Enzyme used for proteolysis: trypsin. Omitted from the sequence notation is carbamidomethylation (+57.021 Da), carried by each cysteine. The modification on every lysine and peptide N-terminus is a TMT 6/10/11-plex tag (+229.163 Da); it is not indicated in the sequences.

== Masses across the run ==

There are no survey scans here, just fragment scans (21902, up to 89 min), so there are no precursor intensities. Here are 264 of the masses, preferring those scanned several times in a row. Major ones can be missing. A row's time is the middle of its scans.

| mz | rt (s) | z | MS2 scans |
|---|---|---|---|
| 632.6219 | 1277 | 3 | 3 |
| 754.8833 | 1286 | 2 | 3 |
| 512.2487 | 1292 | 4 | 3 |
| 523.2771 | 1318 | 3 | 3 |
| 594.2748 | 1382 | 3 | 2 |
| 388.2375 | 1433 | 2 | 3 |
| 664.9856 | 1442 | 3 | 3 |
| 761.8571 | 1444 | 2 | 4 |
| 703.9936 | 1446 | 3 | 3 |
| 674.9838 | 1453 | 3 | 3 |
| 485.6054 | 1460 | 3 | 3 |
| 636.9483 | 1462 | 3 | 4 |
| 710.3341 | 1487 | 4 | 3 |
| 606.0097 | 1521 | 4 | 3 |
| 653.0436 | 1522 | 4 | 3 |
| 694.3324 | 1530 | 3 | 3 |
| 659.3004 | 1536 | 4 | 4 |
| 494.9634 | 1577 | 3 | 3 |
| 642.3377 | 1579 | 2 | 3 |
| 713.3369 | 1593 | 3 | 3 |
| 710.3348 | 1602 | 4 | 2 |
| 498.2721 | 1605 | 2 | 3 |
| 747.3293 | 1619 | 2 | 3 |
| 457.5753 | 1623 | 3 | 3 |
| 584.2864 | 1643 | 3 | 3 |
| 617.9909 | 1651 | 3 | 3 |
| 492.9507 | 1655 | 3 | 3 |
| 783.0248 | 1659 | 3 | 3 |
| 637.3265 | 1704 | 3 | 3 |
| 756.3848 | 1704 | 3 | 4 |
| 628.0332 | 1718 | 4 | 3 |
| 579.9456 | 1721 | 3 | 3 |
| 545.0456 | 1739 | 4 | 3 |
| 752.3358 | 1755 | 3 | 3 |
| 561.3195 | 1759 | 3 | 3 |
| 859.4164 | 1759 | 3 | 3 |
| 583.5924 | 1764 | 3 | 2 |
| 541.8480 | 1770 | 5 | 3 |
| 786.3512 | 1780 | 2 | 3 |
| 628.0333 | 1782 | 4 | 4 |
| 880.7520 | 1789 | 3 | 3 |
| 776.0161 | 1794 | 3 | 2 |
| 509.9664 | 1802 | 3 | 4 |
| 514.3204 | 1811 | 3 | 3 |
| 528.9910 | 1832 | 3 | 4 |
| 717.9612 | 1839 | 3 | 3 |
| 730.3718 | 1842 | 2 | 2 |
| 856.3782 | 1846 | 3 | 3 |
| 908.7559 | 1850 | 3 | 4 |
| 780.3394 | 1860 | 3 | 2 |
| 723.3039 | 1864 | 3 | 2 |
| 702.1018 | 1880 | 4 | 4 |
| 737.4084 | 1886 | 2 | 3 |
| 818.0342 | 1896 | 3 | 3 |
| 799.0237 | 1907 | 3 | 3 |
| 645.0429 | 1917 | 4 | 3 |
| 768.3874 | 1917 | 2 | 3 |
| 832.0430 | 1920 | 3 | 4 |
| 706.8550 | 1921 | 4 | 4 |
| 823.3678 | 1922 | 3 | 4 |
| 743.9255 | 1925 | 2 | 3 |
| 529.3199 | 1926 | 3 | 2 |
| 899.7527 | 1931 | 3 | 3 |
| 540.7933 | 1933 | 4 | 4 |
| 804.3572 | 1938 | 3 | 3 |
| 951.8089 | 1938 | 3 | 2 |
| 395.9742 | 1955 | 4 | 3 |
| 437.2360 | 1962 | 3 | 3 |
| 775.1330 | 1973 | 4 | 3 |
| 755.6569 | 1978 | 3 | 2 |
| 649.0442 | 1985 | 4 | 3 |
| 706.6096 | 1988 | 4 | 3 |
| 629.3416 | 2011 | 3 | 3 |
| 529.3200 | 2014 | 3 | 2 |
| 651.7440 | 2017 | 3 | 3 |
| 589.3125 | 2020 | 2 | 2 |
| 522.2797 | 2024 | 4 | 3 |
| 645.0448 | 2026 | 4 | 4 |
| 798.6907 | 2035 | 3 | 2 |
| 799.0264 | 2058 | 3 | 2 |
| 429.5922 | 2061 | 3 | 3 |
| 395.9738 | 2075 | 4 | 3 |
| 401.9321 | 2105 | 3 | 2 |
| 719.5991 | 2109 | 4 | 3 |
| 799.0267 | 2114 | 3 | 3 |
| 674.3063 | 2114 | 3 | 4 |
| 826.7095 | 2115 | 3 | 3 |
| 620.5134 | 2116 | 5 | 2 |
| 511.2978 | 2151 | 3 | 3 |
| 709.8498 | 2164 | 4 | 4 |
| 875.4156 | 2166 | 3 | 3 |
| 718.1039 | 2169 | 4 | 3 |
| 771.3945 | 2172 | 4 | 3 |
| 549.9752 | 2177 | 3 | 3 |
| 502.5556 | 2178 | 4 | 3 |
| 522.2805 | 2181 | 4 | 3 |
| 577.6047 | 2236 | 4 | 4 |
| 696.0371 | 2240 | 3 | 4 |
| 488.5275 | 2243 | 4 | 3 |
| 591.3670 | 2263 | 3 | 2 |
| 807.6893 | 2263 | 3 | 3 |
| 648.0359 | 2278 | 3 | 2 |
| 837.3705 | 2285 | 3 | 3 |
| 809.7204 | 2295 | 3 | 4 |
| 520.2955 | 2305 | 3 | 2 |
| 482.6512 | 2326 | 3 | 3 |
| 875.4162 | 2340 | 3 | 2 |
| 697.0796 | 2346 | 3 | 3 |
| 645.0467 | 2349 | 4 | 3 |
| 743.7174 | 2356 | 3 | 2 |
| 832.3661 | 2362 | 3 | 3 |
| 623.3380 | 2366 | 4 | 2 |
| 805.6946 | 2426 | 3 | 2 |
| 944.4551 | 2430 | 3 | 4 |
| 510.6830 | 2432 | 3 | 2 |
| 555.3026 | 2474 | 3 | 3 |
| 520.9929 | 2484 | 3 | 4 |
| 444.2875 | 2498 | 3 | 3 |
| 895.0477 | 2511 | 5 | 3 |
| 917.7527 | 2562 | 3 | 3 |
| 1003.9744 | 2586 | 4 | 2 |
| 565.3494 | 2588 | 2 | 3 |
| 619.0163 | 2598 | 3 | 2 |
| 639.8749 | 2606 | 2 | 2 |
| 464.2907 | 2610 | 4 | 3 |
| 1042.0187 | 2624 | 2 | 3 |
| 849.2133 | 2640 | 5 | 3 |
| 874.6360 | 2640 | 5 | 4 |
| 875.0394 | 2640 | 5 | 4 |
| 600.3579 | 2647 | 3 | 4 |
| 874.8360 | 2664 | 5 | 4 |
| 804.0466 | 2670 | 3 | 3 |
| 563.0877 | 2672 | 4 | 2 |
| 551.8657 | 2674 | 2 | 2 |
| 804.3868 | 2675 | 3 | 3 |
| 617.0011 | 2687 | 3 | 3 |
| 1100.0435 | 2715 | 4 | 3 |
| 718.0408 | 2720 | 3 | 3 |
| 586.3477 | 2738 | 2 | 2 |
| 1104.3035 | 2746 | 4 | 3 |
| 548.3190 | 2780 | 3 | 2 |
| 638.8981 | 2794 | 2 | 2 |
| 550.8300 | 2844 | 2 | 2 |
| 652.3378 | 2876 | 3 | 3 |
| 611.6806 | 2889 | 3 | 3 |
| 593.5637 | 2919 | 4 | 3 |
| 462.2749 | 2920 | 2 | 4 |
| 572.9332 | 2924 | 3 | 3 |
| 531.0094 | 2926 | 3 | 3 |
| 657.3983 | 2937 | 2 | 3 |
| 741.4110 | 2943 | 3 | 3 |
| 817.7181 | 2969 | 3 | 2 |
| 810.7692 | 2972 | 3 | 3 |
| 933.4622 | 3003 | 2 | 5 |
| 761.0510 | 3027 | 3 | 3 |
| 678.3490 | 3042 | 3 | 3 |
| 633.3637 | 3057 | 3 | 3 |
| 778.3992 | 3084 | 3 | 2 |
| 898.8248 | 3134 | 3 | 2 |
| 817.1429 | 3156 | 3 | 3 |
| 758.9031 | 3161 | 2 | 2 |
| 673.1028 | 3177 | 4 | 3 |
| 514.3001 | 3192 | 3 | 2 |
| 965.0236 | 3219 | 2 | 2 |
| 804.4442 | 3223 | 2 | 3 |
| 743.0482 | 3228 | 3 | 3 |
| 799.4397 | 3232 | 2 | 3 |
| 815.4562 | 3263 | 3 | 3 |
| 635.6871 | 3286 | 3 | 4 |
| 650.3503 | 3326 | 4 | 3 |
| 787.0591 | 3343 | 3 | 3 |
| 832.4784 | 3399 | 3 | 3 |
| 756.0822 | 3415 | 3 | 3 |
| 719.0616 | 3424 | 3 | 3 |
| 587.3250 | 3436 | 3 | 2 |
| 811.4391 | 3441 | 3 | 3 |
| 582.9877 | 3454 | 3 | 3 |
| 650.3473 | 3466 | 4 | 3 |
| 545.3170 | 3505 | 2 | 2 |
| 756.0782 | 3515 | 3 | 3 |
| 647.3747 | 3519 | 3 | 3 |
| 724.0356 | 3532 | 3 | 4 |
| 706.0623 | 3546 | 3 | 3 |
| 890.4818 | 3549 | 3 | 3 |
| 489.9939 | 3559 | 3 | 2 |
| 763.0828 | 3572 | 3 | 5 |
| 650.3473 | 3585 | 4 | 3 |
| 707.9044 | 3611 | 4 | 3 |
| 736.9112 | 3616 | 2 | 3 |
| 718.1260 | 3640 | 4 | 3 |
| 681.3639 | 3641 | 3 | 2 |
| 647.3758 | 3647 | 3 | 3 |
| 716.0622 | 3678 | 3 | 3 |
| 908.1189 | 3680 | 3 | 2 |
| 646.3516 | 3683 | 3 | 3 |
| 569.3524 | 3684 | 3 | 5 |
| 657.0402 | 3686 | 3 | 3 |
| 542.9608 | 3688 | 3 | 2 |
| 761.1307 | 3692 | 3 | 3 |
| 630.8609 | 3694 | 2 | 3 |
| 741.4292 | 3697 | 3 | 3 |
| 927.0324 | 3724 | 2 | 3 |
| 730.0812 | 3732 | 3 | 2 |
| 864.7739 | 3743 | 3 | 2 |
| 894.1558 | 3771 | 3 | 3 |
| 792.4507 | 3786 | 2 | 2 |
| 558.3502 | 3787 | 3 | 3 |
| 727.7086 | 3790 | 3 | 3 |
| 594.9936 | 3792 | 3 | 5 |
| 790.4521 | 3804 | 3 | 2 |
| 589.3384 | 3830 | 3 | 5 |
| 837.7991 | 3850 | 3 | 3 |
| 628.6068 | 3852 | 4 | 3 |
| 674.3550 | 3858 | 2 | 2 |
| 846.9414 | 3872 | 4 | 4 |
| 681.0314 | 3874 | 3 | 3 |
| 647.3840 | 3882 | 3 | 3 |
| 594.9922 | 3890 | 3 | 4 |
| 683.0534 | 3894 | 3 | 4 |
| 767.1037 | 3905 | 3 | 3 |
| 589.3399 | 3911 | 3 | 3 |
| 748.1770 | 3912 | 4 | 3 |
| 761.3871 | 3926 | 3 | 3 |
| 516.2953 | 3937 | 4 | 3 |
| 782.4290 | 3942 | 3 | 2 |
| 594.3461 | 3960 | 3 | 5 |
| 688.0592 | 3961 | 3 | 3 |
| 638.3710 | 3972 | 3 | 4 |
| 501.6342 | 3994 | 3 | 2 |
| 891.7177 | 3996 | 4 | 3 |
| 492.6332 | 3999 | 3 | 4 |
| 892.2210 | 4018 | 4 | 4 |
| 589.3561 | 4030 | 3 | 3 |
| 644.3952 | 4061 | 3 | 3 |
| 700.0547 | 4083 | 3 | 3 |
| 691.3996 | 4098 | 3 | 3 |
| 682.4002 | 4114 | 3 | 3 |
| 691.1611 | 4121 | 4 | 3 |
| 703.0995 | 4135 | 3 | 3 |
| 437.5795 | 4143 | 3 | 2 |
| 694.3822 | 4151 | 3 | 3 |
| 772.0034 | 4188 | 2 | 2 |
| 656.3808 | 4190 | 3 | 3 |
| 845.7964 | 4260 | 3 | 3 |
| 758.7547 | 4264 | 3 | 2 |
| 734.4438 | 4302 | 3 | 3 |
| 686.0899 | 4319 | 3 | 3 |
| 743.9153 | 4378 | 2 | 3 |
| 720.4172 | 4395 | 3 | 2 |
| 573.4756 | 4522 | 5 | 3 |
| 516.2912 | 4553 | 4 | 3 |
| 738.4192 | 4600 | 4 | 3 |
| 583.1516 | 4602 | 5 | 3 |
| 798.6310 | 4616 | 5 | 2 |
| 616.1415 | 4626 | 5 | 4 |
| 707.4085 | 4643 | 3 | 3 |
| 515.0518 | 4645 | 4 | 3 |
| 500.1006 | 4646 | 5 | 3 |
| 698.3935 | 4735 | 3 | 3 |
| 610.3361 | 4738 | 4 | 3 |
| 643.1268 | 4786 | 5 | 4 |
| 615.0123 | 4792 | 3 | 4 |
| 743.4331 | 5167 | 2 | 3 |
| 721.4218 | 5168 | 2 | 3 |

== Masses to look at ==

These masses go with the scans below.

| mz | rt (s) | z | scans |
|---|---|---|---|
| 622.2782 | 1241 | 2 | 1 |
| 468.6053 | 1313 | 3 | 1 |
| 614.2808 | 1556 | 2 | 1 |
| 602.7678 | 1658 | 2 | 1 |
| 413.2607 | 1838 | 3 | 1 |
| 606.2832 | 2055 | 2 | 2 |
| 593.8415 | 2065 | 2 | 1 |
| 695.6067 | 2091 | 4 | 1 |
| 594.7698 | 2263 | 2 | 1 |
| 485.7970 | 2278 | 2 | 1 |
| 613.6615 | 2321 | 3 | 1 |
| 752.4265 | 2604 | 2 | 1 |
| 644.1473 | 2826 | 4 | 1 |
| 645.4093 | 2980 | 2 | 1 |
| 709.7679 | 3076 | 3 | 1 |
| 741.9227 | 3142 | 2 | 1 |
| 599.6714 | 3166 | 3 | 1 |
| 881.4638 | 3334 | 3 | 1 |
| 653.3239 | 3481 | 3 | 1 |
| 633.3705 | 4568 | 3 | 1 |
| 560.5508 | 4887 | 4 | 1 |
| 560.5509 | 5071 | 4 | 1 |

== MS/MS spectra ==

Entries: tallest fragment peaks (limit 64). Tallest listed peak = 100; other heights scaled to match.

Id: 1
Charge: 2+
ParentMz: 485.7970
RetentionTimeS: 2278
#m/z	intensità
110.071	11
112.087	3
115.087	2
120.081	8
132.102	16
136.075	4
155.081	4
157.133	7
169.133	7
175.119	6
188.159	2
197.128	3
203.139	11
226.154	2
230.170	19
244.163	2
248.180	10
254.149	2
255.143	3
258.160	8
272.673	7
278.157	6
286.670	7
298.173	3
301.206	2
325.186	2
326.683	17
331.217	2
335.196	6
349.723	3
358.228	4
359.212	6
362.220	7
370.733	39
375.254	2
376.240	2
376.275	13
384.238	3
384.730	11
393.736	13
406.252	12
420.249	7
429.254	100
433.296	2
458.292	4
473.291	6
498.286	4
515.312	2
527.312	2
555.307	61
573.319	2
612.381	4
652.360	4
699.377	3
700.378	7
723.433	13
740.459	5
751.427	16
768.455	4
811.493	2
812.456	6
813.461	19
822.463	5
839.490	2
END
Best match: ERGPVAI (prob. 98%)
Fragment ions: 112.087 immonium R-NH3, 132.102 y1, 203.139 y2, 230.170 tag ion, 254.149 int GPV, 325.186 int GPVA, 326.683 b4-NH3^2, 331.217 a1, 335.196 b4^2, 359.212 b1, 384.730 b5^2, 420.249 b6^2, 498.286 b2-NH3, 515.312 b2, 555.307 b3-NH3, 612.381 y6, 652.360 b4-NH3, 740.459 a5, 751.427 b5-NH3, 768.455 b5, 811.493 a6, 822.463 b6-NH3, 839.490 b6

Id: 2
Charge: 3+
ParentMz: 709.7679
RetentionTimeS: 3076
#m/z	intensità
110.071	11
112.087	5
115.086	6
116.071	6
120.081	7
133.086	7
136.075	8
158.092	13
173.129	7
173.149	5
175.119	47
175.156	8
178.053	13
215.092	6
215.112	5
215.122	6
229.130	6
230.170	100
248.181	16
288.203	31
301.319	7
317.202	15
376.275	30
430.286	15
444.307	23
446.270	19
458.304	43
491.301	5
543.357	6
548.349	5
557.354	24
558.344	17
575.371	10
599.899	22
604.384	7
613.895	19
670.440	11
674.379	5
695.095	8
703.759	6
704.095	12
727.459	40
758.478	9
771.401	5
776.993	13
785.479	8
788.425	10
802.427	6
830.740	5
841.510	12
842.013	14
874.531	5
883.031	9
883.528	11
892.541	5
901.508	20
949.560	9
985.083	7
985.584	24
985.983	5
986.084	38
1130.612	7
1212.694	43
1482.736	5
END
Best match: SLQKPTILNVETVAR (prob. 99%)
Fragment ions: 112.087 immonium R-NH3, 158.092 y1-NH3, 175.119 y1, 229.130 y2-NH3, 230.170 tag ion, 317.202 b1, 430.286 b2, 446.270 y4, 458.304 b4^2, 548.349 b6-H2O^2, 557.354 b6^2, 558.344 b3, 613.895 b7^2, 670.440 b8^2, 674.379 y6, 703.759 prec-H2O^3, 704.095 prec-NH3^3, 727.459 b9^2, 771.401 y7-NH3, 776.993 b10^2, 785.479 y12^2, 788.425 y7, 841.510 b11^2, 842.013 b11^2 13C, 883.031 b12-H2O^2, 883.528 b12-NH3^2, 901.508 y8, 1212.694 y11

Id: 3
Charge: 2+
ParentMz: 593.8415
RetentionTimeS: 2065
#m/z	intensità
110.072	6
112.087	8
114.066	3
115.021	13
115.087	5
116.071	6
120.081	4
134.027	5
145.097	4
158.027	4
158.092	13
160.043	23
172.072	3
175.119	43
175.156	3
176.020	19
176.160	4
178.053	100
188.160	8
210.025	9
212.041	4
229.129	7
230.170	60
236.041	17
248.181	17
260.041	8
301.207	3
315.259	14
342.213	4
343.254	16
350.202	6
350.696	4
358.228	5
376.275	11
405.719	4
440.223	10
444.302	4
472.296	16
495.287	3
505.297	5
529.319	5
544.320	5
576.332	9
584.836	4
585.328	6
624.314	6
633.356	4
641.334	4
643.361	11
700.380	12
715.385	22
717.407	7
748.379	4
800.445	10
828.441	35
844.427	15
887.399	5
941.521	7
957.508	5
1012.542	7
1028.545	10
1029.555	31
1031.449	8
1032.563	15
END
Best match: LEGNGQLAR (prob. 99%)
Fragment ions: 112.087 immonium R-NH3, 158.092 y1-NH3, 175.119 y1, 229.129 y2-NH3, 230.170 tag ion, 315.259 a1, 342.213 y3-NH3, 343.254 b1, 444.302 a2, 472.296 b2, 529.319 b3, 544.320 y5, 584.836 prec-H2O^2, 585.328 prec-NH3^2, 641.334 y6-NH3, 643.361 b4, 700.380 b5, 715.385 y7, 800.445 a6, 828.441 b6, 844.427 y8, 941.521 b7

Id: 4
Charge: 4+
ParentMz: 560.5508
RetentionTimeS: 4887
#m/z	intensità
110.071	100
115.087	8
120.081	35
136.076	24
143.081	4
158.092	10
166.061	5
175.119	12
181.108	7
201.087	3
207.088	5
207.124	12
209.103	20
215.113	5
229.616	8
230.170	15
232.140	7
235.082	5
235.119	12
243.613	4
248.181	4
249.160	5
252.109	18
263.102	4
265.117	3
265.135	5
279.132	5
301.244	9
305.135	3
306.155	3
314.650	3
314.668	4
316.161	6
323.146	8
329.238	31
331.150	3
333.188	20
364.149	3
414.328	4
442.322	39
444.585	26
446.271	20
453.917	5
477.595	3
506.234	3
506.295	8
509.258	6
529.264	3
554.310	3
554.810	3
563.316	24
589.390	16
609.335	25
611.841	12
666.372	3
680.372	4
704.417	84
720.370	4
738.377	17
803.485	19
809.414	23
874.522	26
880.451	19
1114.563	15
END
Best match: VIFDVAHNPHAAEYLTGR (prob. 99%)
Fragment ions: 110.071 immonium H, 115.087 int AA-CO, 120.081 immonium F, 136.076 immonium Y, 143.081 int AA, 158.092 y1-NH3, 175.119 y1, 181.108 int AH-CO, 201.087 int AE, 207.124 int PH-CO, 209.103 int AH, 215.113 y2-NH3, 230.170 tag ion, 232.140 y2, 235.119 int PH, 252.109 int HN, 263.102 int FD, 301.244 a1, 306.155 int PHA, 316.161 y3-NH3, 323.146 int AHN, 329.238 b1, 333.188 y3, 364.149 int AEY, 414.328 a2, 442.322 b2, 446.271 y4, 453.917 b10^3, 477.595 b11^3, 506.234 int PHAAE, 506.295 b7^2, 509.258 y9^2, 554.310 b8-H2O^2, 554.810 b8-H2O^2 13C, 563.316 b8^2, 589.390 b3, 609.335 y5, 611.841 b9^2, 680.372 b10^2, 704.417 b4, 720.370 y6-H2O, 738.377 y6, 803.485 b5, 809.414 y7, 874.522 b6, 880.451 y8, 1114.563 y10

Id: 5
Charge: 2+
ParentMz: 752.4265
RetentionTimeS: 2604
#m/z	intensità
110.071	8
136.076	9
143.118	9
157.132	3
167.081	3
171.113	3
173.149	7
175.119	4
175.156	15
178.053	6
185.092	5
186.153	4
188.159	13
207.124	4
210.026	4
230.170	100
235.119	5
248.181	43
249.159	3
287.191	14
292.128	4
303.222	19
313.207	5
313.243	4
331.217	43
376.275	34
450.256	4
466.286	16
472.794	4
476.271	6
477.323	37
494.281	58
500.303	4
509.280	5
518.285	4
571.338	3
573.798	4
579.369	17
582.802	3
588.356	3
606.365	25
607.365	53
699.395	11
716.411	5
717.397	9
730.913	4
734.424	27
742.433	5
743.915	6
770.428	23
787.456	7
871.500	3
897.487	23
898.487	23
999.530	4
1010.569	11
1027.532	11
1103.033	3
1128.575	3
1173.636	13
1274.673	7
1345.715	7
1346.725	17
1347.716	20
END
Best match: TYLYQETK (prob. 99%)
Fragment ions: 136.076 immonium Y, 230.170 tag ion, 292.128 int YQ, 303.222 a1, 331.217 b1, 376.275 y1, 466.286 a2, 476.271 b2-H2O, 477.323 y2, 494.281 b2, 579.369 a3, 588.356 y3-H2O, 606.365 y3, 607.365 b3, 716.411 y4-H2O, 717.397 y4-NH3, 734.424 y4, 742.433 a4, 743.915 prec-NH3^2, 770.428 b4, 897.487 y5, 898.487 b5, 999.530 a6, 1010.569 y6, 1027.532 b6, 1128.575 b7, 1173.636 y7

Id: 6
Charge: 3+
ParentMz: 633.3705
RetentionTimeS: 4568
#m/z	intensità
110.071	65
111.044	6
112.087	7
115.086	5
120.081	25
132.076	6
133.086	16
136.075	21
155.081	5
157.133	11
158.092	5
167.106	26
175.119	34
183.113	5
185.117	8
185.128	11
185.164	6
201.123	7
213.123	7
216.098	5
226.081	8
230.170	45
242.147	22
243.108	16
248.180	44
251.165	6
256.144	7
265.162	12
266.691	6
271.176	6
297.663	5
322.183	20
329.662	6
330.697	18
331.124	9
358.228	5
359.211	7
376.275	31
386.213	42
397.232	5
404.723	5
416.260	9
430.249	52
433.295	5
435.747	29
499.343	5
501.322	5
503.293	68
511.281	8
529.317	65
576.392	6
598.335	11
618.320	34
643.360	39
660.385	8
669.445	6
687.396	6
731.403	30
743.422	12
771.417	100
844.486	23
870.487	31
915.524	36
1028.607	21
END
Best match: EAVNQVIALLDSGALR (prob. 99%)
Fragment ions: 112.087 immonium R-NH3, 157.133 int IA-CO, 158.092 y1-NH3, 175.119 y1, 185.128 int IA, 216.098 int SGA, 230.170 tag ion, 242.147 int GAL, 243.108 int NQ, 271.176 y2-NH3, 331.124 int DSGA, 359.211 b1, 416.260 y4, 430.249 b2, 501.322 a3, 503.293 y5, 529.317 b3, 618.320 y6, 643.360 b4, 731.403 y7, 743.422 a5, 771.417 b5, 844.486 y8, 870.487 b6, 915.524 y9, 1028.607 y10

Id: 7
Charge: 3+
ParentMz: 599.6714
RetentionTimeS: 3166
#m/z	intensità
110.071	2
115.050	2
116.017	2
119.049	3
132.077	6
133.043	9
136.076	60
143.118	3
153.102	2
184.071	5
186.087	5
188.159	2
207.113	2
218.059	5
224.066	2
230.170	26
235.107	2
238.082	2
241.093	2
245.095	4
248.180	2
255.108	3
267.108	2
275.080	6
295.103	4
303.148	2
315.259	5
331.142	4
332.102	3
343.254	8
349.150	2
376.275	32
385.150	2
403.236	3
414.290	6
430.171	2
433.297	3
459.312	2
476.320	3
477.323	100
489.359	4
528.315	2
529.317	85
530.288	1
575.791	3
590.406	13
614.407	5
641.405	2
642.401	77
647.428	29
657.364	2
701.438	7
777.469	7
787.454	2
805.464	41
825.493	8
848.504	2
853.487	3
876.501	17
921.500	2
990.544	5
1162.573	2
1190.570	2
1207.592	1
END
Best match: IADIYANCGITK (prob. 99%)
Fragment ions: 133.043 immonium C(cam), 136.076 immonium Y, 186.087 int AN, 207.113 int YA-CO, 218.059 int CG, 230.170 tag ion, 235.107 int YA, 275.080 int NC, 315.259 a1, 331.142 int CGI, 332.102 int NCG, 343.254 b1, 349.150 int YAN, 376.275 y1, 414.290 b2, 459.312 y2-H2O, 477.323 y2, 529.317 b3, 590.406 y3, 614.407 a4, 642.401 b4, 647.428 y4, 777.469 a5, 787.454 b5-H2O, 805.464 b5, 848.504 a6, 876.501 b6, 921.500 y6, 990.544 b7, 1190.570 b9-NH3, 1207.592 b9

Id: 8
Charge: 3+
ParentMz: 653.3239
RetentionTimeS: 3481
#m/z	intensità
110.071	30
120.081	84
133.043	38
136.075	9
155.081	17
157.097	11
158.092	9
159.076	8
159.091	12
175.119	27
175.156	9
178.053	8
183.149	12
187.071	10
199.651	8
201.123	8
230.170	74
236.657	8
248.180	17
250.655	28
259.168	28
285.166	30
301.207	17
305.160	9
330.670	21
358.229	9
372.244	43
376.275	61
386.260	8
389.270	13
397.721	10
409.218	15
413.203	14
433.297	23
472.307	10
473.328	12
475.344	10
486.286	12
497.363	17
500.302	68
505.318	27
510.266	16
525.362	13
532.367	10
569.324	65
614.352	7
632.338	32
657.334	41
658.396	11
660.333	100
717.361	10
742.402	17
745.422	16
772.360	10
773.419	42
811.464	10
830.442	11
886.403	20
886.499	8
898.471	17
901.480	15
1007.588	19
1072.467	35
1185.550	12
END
Best match: AAQCLLGENDFTSFR (prob. 99%)
Fragment ions: 120.081 immonium F, 133.043 immonium C(cam), 158.092 y1-NH3, 175.119 y1, 230.170 tag ion, 301.207 b1, 305.160 y2-NH3, 372.244 b2, 409.218 y3, 472.307 a3, 500.302 b3, 510.266 y4, 632.338 a4, 657.334 y5, 660.333 b4, 745.422 a5, 772.360 y6, 773.419 b5, 886.403 y7, 886.499 b6, 1072.467 y9, 1185.550 y10
Probable second peptide in the scan: EGEATLAPSLDLVGK (3+, m/z 653.38): 376.275 y1, 433.297 y2, 532.367 y3, 717.361 b5, 830.442 b6, 901.480 b7

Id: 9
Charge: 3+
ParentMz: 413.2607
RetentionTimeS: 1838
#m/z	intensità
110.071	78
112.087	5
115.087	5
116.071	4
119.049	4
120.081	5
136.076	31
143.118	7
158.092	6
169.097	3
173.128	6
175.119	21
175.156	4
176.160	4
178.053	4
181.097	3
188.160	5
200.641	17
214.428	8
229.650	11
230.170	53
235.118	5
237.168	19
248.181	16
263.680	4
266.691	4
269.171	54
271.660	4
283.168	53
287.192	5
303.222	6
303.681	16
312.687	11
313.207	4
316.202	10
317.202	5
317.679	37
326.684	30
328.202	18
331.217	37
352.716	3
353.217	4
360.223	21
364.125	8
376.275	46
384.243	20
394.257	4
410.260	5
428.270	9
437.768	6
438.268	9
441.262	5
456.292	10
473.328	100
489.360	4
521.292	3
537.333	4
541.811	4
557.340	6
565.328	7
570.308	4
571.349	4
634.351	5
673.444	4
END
Best match: TPHSLPK (prob. 80%)
Fragment ions: 110.071 immonium H, 230.170 tag ion, 235.118 int PH, 237.168 y2^2, 283.168 b3^2, 303.222 a1, 317.679 b4-H2O^2, 326.684 b4^2, 331.217 b1, 376.275 y1, 410.260 b2-H2O, 428.270 b2, 473.328 y2, 537.333 a3, 565.328 b3, 634.351 b4-H2O, 673.444 y4

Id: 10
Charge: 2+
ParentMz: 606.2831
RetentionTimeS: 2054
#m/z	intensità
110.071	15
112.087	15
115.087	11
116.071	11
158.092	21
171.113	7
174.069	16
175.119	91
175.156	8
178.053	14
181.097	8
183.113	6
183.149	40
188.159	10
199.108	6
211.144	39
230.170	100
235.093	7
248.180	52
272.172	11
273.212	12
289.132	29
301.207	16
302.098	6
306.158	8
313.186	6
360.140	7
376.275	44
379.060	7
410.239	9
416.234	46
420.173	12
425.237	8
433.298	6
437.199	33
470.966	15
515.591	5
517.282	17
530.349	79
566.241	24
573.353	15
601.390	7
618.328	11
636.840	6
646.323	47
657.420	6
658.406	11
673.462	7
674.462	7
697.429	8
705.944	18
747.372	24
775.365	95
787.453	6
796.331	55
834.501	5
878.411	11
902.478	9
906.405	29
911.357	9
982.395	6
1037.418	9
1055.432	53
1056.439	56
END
Best match: ADTEEMMR (prob. 99%)
Fragment ions: 112.087 immonium R-NH3, 158.092 y1-NH3, 175.119 y1, 230.170 tag ion, 273.212 a1, 289.132 y2-NH3, 301.207 b1, 306.158 y2, 360.140 int TEE, 416.234 b2, 420.173 y3-NH3, 437.199 y3, 517.282 b3, 566.241 y4, 618.328 a4, 646.323 b4, 747.372 a5, 775.365 b5, 796.331 y6, 878.411 a6, 906.405 b6, 911.357 y7

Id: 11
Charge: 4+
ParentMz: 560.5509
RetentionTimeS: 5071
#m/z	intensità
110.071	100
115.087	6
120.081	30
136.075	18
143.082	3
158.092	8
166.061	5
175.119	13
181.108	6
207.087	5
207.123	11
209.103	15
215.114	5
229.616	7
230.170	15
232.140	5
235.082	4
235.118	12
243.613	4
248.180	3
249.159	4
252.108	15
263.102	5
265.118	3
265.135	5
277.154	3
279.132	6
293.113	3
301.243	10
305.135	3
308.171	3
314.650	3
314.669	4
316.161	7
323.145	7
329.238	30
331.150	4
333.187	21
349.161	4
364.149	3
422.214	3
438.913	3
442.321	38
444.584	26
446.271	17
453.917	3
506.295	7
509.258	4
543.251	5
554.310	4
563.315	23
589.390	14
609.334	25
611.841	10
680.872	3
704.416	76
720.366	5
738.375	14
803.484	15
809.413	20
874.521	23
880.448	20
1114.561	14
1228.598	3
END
The same precursor as scan 4, but 3 min later. The peaks in common include that scan's y3, y4, y5, y6, y7, y8, y9^2 and y10.
Best match: VIFDVAHNPHAAEYLTGR (prob. 99%)
Fragment ions: 110.071 immonium H, 115.087 int AA-CO, 120.081 immonium F, 136.075 immonium Y, 143.082 int AA, 158.092 y1-NH3, 175.119 y1, 181.108 int AH-CO, 207.123 int PH-CO, 209.103 int AH, 215.114 y2-NH3, 230.170 tag ion, 232.140 y2, 235.118 int PH, 249.159 int YL-CO, 252.108 int HN, 263.102 int FD, 265.118 int EY-CO, 277.154 int YL, 293.113 int EY, 301.243 a1, 308.171 int VAH, 316.161 y3-NH3, 323.145 int AHN, 329.238 b1, 333.187 y3, 349.161 int HNP, 364.149 int AEY, 422.214 int VAHN, 442.321 b2, 446.271 y4, 453.917 b10^3, 506.295 b7^2, 509.258 y9^2, 554.310 b8-H2O^2, 563.315 b8^2, 589.390 b3, 609.334 y5, 611.841 b9^2, 704.416 b4, 720.366 y6-H2O, 738.375 y6, 803.484 b5, 809.413 y7, 874.521 b6, 880.448 y8, 1114.561 y10, 1228.598 y11

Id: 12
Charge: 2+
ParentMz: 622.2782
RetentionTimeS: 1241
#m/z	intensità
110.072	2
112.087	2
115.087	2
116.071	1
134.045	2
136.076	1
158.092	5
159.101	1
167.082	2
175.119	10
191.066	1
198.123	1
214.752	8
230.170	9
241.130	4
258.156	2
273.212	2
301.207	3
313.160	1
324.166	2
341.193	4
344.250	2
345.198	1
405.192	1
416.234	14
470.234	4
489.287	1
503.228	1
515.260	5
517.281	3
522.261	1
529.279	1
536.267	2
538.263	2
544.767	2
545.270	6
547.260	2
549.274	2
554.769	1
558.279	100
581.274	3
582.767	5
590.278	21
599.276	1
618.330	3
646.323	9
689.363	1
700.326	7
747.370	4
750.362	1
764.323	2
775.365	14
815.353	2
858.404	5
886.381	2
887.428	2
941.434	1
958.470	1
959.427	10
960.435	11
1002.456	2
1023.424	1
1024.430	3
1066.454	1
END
Against scan 10, this peptide measures about 31.99 Da heavier. Recurring here: that scan's b1, b2, b3, b4, b5 and y1.
Best match: ADTEEM[Oxidation]M[Oxidation]R (prob. 99%)
Fragment ions: 112.087 immonium R-NH3, 158.092 y1-NH3, 175.119 y1, 230.170 tag ion, 258.156 y2-CH4SO, 273.212 a1, 301.207 b1, 405.192 y3-CH4SO, 416.234 b2, 489.287 a3, 517.281 b3, 590.278 prec-CH4SO^2, 618.330 a4, 646.323 b4, 747.370 a5, 764.323 y6-CH4SO, 775.365 b5, 858.404 b6-CH4SO

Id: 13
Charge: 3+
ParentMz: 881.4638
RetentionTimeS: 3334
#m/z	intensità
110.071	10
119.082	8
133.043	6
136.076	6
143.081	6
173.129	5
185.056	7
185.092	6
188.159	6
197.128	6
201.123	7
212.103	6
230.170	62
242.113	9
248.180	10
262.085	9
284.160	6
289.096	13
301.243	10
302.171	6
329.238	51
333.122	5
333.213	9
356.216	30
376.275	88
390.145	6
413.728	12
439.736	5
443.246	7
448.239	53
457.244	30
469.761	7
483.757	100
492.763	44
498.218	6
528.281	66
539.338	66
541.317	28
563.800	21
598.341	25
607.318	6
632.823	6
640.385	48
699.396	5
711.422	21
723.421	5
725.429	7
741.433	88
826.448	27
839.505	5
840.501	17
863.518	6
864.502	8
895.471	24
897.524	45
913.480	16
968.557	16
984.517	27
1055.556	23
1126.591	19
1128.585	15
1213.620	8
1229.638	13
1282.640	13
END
Best match: VPDGLDSAAASSITCAGVTTYK (prob. 99%)
Fragment ions: 133.043 immonium C(cam), 136.076 immonium Y, 143.081 int AA, 173.129 int SI-CO, 201.123 int SI, 230.170 tag ion, 262.085 int TC, 284.160 int SIT-H2O, 289.096 int CAG, 301.243 a1, 302.171 int SIT, 329.238 b1, 333.122 int TCA, 376.275 y1, 390.145 int TCAG, 498.218 int PDGLD, 539.338 y2, 541.317 b3, 598.341 b4, 640.385 y3, 711.422 b5, 723.421 y4-H2O, 741.433 y4, 826.448 b6, 840.501 y5, 895.471 b7-H2O, 897.524 y6, 913.480 b7, 968.557 y7, 984.517 b8, 1055.556 b9, 1126.591 b10, 1128.585 y8, 1213.620 b11, 1229.638 y9, 1282.640 b12-H2O

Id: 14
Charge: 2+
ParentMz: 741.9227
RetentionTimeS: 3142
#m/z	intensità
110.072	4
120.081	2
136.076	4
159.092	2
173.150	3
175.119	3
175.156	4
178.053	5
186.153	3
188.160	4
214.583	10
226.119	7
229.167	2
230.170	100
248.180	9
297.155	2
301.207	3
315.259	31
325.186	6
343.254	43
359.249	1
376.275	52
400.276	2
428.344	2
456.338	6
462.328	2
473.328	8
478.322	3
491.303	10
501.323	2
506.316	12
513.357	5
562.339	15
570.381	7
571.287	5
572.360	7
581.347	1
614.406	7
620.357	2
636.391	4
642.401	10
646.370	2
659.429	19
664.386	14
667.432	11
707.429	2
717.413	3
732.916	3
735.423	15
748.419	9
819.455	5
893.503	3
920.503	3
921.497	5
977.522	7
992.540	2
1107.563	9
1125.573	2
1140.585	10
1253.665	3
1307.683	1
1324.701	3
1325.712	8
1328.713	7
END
Best match: IYGTAWADK (prob. 99%)
Fragment ions: 136.076 immonium Y, 159.092 immonium W, 230.170 tag ion, 315.259 a1, 343.254 b1, 359.249 y1-NH3, 376.275 y1, 478.322 a2, 491.303 y2, 506.316 b2, 562.339 y3, 636.391 a4, 646.370 b4-H2O, 664.386 b4, 707.429 a5, 717.413 b5-H2O, 732.916 prec-H2O^2, 735.423 b5, 748.419 y4, 819.455 y5, 893.503 a6, 920.503 y6, 921.497 b6, 977.522 y7, 992.540 b7, 1107.563 b8, 1140.585 y8

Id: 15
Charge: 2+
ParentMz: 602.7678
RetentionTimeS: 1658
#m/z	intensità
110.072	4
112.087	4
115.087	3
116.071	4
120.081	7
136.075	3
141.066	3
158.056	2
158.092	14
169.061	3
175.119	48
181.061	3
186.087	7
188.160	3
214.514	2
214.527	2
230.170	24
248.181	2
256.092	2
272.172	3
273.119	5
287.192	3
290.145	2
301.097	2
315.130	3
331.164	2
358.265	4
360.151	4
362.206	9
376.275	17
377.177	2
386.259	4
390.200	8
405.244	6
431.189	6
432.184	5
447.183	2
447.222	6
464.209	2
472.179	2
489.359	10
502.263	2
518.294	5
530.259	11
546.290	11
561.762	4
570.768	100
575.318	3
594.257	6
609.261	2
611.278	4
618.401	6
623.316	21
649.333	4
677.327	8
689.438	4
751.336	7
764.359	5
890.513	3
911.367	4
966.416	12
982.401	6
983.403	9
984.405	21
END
Best match: CGM[Oxidation]FSSDR (prob. 99%)
Fragment ions: 112.087 immonium R-NH3, 120.081 immonium F, 158.092 y1-NH3, 175.119 y1, 230.170 tag ion, 273.119 y2-NH3, 290.145 y2, 360.151 y3-NH3, 362.206 a1, 377.177 y3, 390.200 b1, 447.183 y4-NH3, 447.222 b2, 464.209 y4, 530.259 b3-CH4SO, 570.768 prec-CH4SO^2, 594.257 b3, 611.278 y5, 677.327 b4-CH4SO, 751.336 y7-CH4SO, 764.359 b5-CH4SO, 966.416 b7-CH4SO

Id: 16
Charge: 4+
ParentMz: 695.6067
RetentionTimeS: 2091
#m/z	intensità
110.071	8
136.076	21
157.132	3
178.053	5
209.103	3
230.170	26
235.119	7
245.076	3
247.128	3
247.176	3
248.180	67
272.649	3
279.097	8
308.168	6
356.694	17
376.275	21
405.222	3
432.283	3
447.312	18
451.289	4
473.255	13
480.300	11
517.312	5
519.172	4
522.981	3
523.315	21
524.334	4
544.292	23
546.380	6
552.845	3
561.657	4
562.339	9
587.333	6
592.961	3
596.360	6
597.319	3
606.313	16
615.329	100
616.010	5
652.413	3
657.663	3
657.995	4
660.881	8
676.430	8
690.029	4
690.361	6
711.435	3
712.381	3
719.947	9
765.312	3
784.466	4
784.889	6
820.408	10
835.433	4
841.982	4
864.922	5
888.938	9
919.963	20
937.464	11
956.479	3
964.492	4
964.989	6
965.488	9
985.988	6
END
Best match: QDAAPPPPHAIEDGYRGTDDAK (prob. 99%)
Fragment ions: 110.071 immonium H, 136.076 immonium Y, 209.103 int HA, 230.170 tag ion, 235.119 int PH, 245.076 int ED, 376.275 y1, 447.312 y2, 473.255 b2, 544.292 b3, 562.339 y3, 587.333 a4, 592.961 y14^3, 597.319 b4-H2O, 615.329 b4, 657.663 y16^3, 657.995 y16^3 13C, 712.381 b5, 820.408 y13^2, 835.433 y6, 888.938 y14^2, 937.464 y15^2, 985.988 y16^2

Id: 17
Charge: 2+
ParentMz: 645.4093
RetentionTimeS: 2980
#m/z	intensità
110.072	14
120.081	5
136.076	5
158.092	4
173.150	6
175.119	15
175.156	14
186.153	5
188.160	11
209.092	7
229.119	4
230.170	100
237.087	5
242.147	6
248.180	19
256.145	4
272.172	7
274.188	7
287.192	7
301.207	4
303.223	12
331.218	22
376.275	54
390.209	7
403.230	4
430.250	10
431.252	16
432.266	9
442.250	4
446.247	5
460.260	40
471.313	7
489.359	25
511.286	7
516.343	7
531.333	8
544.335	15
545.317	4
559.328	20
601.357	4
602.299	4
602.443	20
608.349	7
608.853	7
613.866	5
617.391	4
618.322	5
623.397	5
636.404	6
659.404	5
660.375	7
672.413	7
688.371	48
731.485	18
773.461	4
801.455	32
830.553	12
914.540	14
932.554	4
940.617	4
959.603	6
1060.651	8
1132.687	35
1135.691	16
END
Best match: TEVELLK (prob. 99%)
Fragment ions: 229.119 int EV, 230.170 tag ion, 303.223 a1, 331.218 b1, 376.275 y1, 432.266 a2, 442.250 b2-H2O, 460.260 b2, 489.359 y2, 531.333 a3, 559.328 b3, 602.443 y3, 636.404 prec-H2O^2, 660.375 a4, 688.371 b4, 731.485 y4, 773.461 a5, 801.455 b5, 830.553 y5, 914.540 b6, 959.603 y6

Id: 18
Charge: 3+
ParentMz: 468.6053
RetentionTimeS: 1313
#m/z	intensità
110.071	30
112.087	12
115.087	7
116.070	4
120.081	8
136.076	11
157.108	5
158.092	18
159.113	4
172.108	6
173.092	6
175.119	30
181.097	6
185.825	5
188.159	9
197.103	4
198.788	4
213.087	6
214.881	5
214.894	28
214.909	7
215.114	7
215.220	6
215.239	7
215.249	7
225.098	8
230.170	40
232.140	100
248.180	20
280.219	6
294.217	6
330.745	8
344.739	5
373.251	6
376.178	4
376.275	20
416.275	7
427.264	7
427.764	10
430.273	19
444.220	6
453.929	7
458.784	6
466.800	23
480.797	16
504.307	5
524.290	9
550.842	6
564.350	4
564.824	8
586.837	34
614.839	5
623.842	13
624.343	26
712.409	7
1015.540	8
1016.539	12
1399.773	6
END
Best match: KTGNTPDGR (prob. 99%)
Fragment ions: 112.087 immonium R-NH3, 157.108 y1-H2O, 158.092 y1-NH3, 175.119 y1, 215.114 y2-NH3, 230.170 tag ion, 232.140 y2, 294.217 b1^2, 344.739 b2^2, 373.251 b3^2, 430.273 b4^2, 444.220 y4, 480.797 b5^2, 586.837 b7^2

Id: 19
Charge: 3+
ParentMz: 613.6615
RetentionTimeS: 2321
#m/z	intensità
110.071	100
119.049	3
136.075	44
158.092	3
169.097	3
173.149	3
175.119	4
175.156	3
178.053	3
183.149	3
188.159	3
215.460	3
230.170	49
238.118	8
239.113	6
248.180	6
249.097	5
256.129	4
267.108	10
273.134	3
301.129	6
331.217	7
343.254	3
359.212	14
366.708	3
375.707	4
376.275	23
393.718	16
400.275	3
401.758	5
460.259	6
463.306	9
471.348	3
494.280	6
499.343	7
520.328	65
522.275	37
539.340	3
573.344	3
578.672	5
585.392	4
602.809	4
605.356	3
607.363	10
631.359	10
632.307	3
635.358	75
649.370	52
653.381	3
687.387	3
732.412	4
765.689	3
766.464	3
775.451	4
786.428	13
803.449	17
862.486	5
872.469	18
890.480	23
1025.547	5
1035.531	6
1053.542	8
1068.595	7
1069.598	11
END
Best match: EYLPASYHEGSK (prob. 99%)
Fragment ions: 110.071 immonium H, 136.075 immonium Y, 169.097 int PA, 230.170 tag ion, 238.118 int PAS-H2O, 239.113 int HE-CO, 249.097 int HE-H2O, 256.129 int PAS, 267.108 int HE, 273.134 int YH-CO, 301.129 int YH, 331.217 a1, 359.212 b1, 376.275 y1, 393.718 y5^2, 463.306 y2, 494.280 a2, 520.328 y3, 522.275 b2, 602.809 y9^2, 607.363 a3, 631.359 y4-H2O, 635.358 b3, 649.370 y4, 732.412 b4, 775.451 a5, 786.428 y5, 803.449 b5, 862.486 a6, 872.469 b6-H2O, 890.480 b6, 1025.547 a7, 1035.531 b7-H2O, 1053.542 b7

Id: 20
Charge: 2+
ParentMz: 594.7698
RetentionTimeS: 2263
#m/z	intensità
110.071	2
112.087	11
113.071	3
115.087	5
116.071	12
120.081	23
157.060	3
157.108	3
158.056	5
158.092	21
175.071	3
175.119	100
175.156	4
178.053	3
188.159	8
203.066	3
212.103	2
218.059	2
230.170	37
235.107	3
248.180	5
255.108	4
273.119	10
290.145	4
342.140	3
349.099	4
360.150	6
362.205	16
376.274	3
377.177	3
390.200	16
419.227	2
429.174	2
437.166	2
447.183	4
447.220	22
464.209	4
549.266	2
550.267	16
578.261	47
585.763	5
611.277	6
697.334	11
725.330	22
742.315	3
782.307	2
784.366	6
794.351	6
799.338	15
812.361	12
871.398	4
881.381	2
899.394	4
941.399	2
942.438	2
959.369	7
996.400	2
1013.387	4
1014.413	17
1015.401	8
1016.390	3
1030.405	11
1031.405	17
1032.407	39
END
Compared with scan 15, this peptide measures about 16.00 Da lighter. Recurring here: that scan's b1, b2, y1, y2, y3, y4 and y5. Moved by the same mass: that scan's b3 to 578.261.
Best match: CGMFSSDR (prob. 99%)
Fragment ions: 112.087 immonium R-NH3, 120.081 immonium F, 157.060 int SS-H2O, 157.108 y1-H2O, 158.092 y1-NH3, 175.071 int SS, 175.119 y1, 203.066 int SD, 230.170 tag ion, 235.107 int FS, 273.119 y2-NH3, 290.145 y2, 360.150 y3-NH3, 362.205 a1, 377.177 y3, 390.200 b1, 419.227 a2, 437.166 int FSSD, 447.183 y4-NH3, 447.220 b2, 464.209 y4, 550.267 a3, 578.261 b3, 585.763 prec-H2O^2, 611.277 y5, 697.334 a4, 725.330 b4, 742.315 y6, 782.307 y7-NH3, 784.366 a5, 794.351 b5-H2O, 799.338 y7, 812.361 b5, 871.398 a6, 881.381 b6-H2O, 899.394 b6, 996.400 b7-H2O, 1014.413 b7

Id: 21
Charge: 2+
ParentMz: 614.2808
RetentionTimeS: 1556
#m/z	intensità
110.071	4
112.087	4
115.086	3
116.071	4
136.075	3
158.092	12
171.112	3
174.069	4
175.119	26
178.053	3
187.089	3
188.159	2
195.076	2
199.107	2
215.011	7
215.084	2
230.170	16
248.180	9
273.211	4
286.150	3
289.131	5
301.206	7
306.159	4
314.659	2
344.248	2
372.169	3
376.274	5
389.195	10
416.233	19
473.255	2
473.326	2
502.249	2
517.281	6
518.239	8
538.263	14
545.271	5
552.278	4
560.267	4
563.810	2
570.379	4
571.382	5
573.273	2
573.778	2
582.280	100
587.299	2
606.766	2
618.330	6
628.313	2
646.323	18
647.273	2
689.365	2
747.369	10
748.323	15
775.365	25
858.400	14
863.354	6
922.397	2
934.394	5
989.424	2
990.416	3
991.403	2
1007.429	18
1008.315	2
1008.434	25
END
Compared with scan 12, this peptide measures about 15.99 Da lighter. Recurring here: that scan's b1, b2, b3, b4, b5 and y1.
Best match: ADTEEM[Oxidation]MR (prob. 99%)
Fragment ions: 112.087 immonium R-NH3, 158.092 y1-NH3, 175.119 y1, 230.170 tag ion, 273.211 a1, 289.131 y2-NH3, 301.206 b1, 306.159 y2, 389.195 y3-CH4SO, 416.233 b2, 517.281 b3, 518.239 y4-CH4SO, 582.280 prec-CH4SO^2, 618.330 a4, 628.313 b4-H2O, 646.323 b4, 747.369 a5, 748.323 y6-CH4SO, 775.365 b5, 858.400 b6-CH4SO, 863.354 y7-CH4SO, 922.397 b6

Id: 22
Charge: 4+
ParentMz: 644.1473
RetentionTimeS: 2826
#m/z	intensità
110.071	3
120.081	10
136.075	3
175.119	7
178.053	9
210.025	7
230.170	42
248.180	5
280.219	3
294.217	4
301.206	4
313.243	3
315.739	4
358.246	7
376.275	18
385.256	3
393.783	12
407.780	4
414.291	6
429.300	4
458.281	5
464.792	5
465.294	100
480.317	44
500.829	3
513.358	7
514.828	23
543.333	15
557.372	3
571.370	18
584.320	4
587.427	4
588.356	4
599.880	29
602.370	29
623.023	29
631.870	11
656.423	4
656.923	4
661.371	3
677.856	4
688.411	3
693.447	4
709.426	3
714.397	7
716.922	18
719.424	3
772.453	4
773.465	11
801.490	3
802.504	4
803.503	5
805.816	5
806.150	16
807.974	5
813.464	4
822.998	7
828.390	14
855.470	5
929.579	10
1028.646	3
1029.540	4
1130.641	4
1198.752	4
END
Best match: KAGVDVLGISTDKPEK (prob. 99%)
Fragment ions: 230.170 tag ion, 294.217 b1^2, 358.246 b3^2, 376.275 y1, 407.780 b4^2, 465.294 b5^2, 480.317 y4^2, 514.828 b6^2, 571.370 b7^2, 587.427 b1, 588.356 y6^2, 599.880 b8^2, 602.370 y3, 631.870 y7^2, 656.423 b9^2, 656.923 b9^2 13C, 661.371 int STDK, 688.411 y8^2, 716.922 y9^2, 773.465 y10^2, 807.974 b12^2, 822.998 y11^2, 929.579 b5, 1028.646 b6, 1198.752 b8
Probable second peptide in the scan: LDQAGVSELATNQK (3+, m/z 644.70): 458.281 b2, 714.397 b5, 719.424 y4, 813.464 b6, 1029.540 b8

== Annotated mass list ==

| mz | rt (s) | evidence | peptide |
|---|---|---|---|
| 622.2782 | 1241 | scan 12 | ADTEEM[Oxidation]M[Oxidation]R |
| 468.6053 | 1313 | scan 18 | KTGNTPDGR |
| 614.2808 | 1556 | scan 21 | ADTEEM[Oxidation]MR |
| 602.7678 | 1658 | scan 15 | CGM[Oxidation]FSSDR |
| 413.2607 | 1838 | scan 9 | TPHSLPK (uncertain) |
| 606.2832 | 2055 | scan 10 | ADTEEMMR |
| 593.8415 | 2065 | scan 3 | LEGNGQLAR |
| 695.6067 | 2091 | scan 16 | QDAAPPPPHAIEDGYRGTDDAK |
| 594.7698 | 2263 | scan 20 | CGMFSSDR |
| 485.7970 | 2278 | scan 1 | ERGPVAI |
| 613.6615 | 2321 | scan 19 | EYLPASYHEGSK |
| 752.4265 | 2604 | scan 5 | TYLYQETK |
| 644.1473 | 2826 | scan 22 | KAGVDVLGISTDKPEK |
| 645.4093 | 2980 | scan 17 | TEVELLK |
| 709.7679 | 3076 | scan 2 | SLQKPTILNVETVAR |
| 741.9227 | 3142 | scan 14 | IYGTAWADK |
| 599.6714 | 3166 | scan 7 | IADIYANCGITK |
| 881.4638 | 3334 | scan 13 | VPDGLDSAAASSITCAGVTTYK |
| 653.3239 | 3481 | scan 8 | AAQCLLGENDFTSFR |
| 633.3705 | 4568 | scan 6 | EAVNQVIALLDSGALR |
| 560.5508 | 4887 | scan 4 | VIFDVAHNPHAAEYLTGR |
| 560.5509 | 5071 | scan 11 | VIFDVAHNPHAAEYLTGR |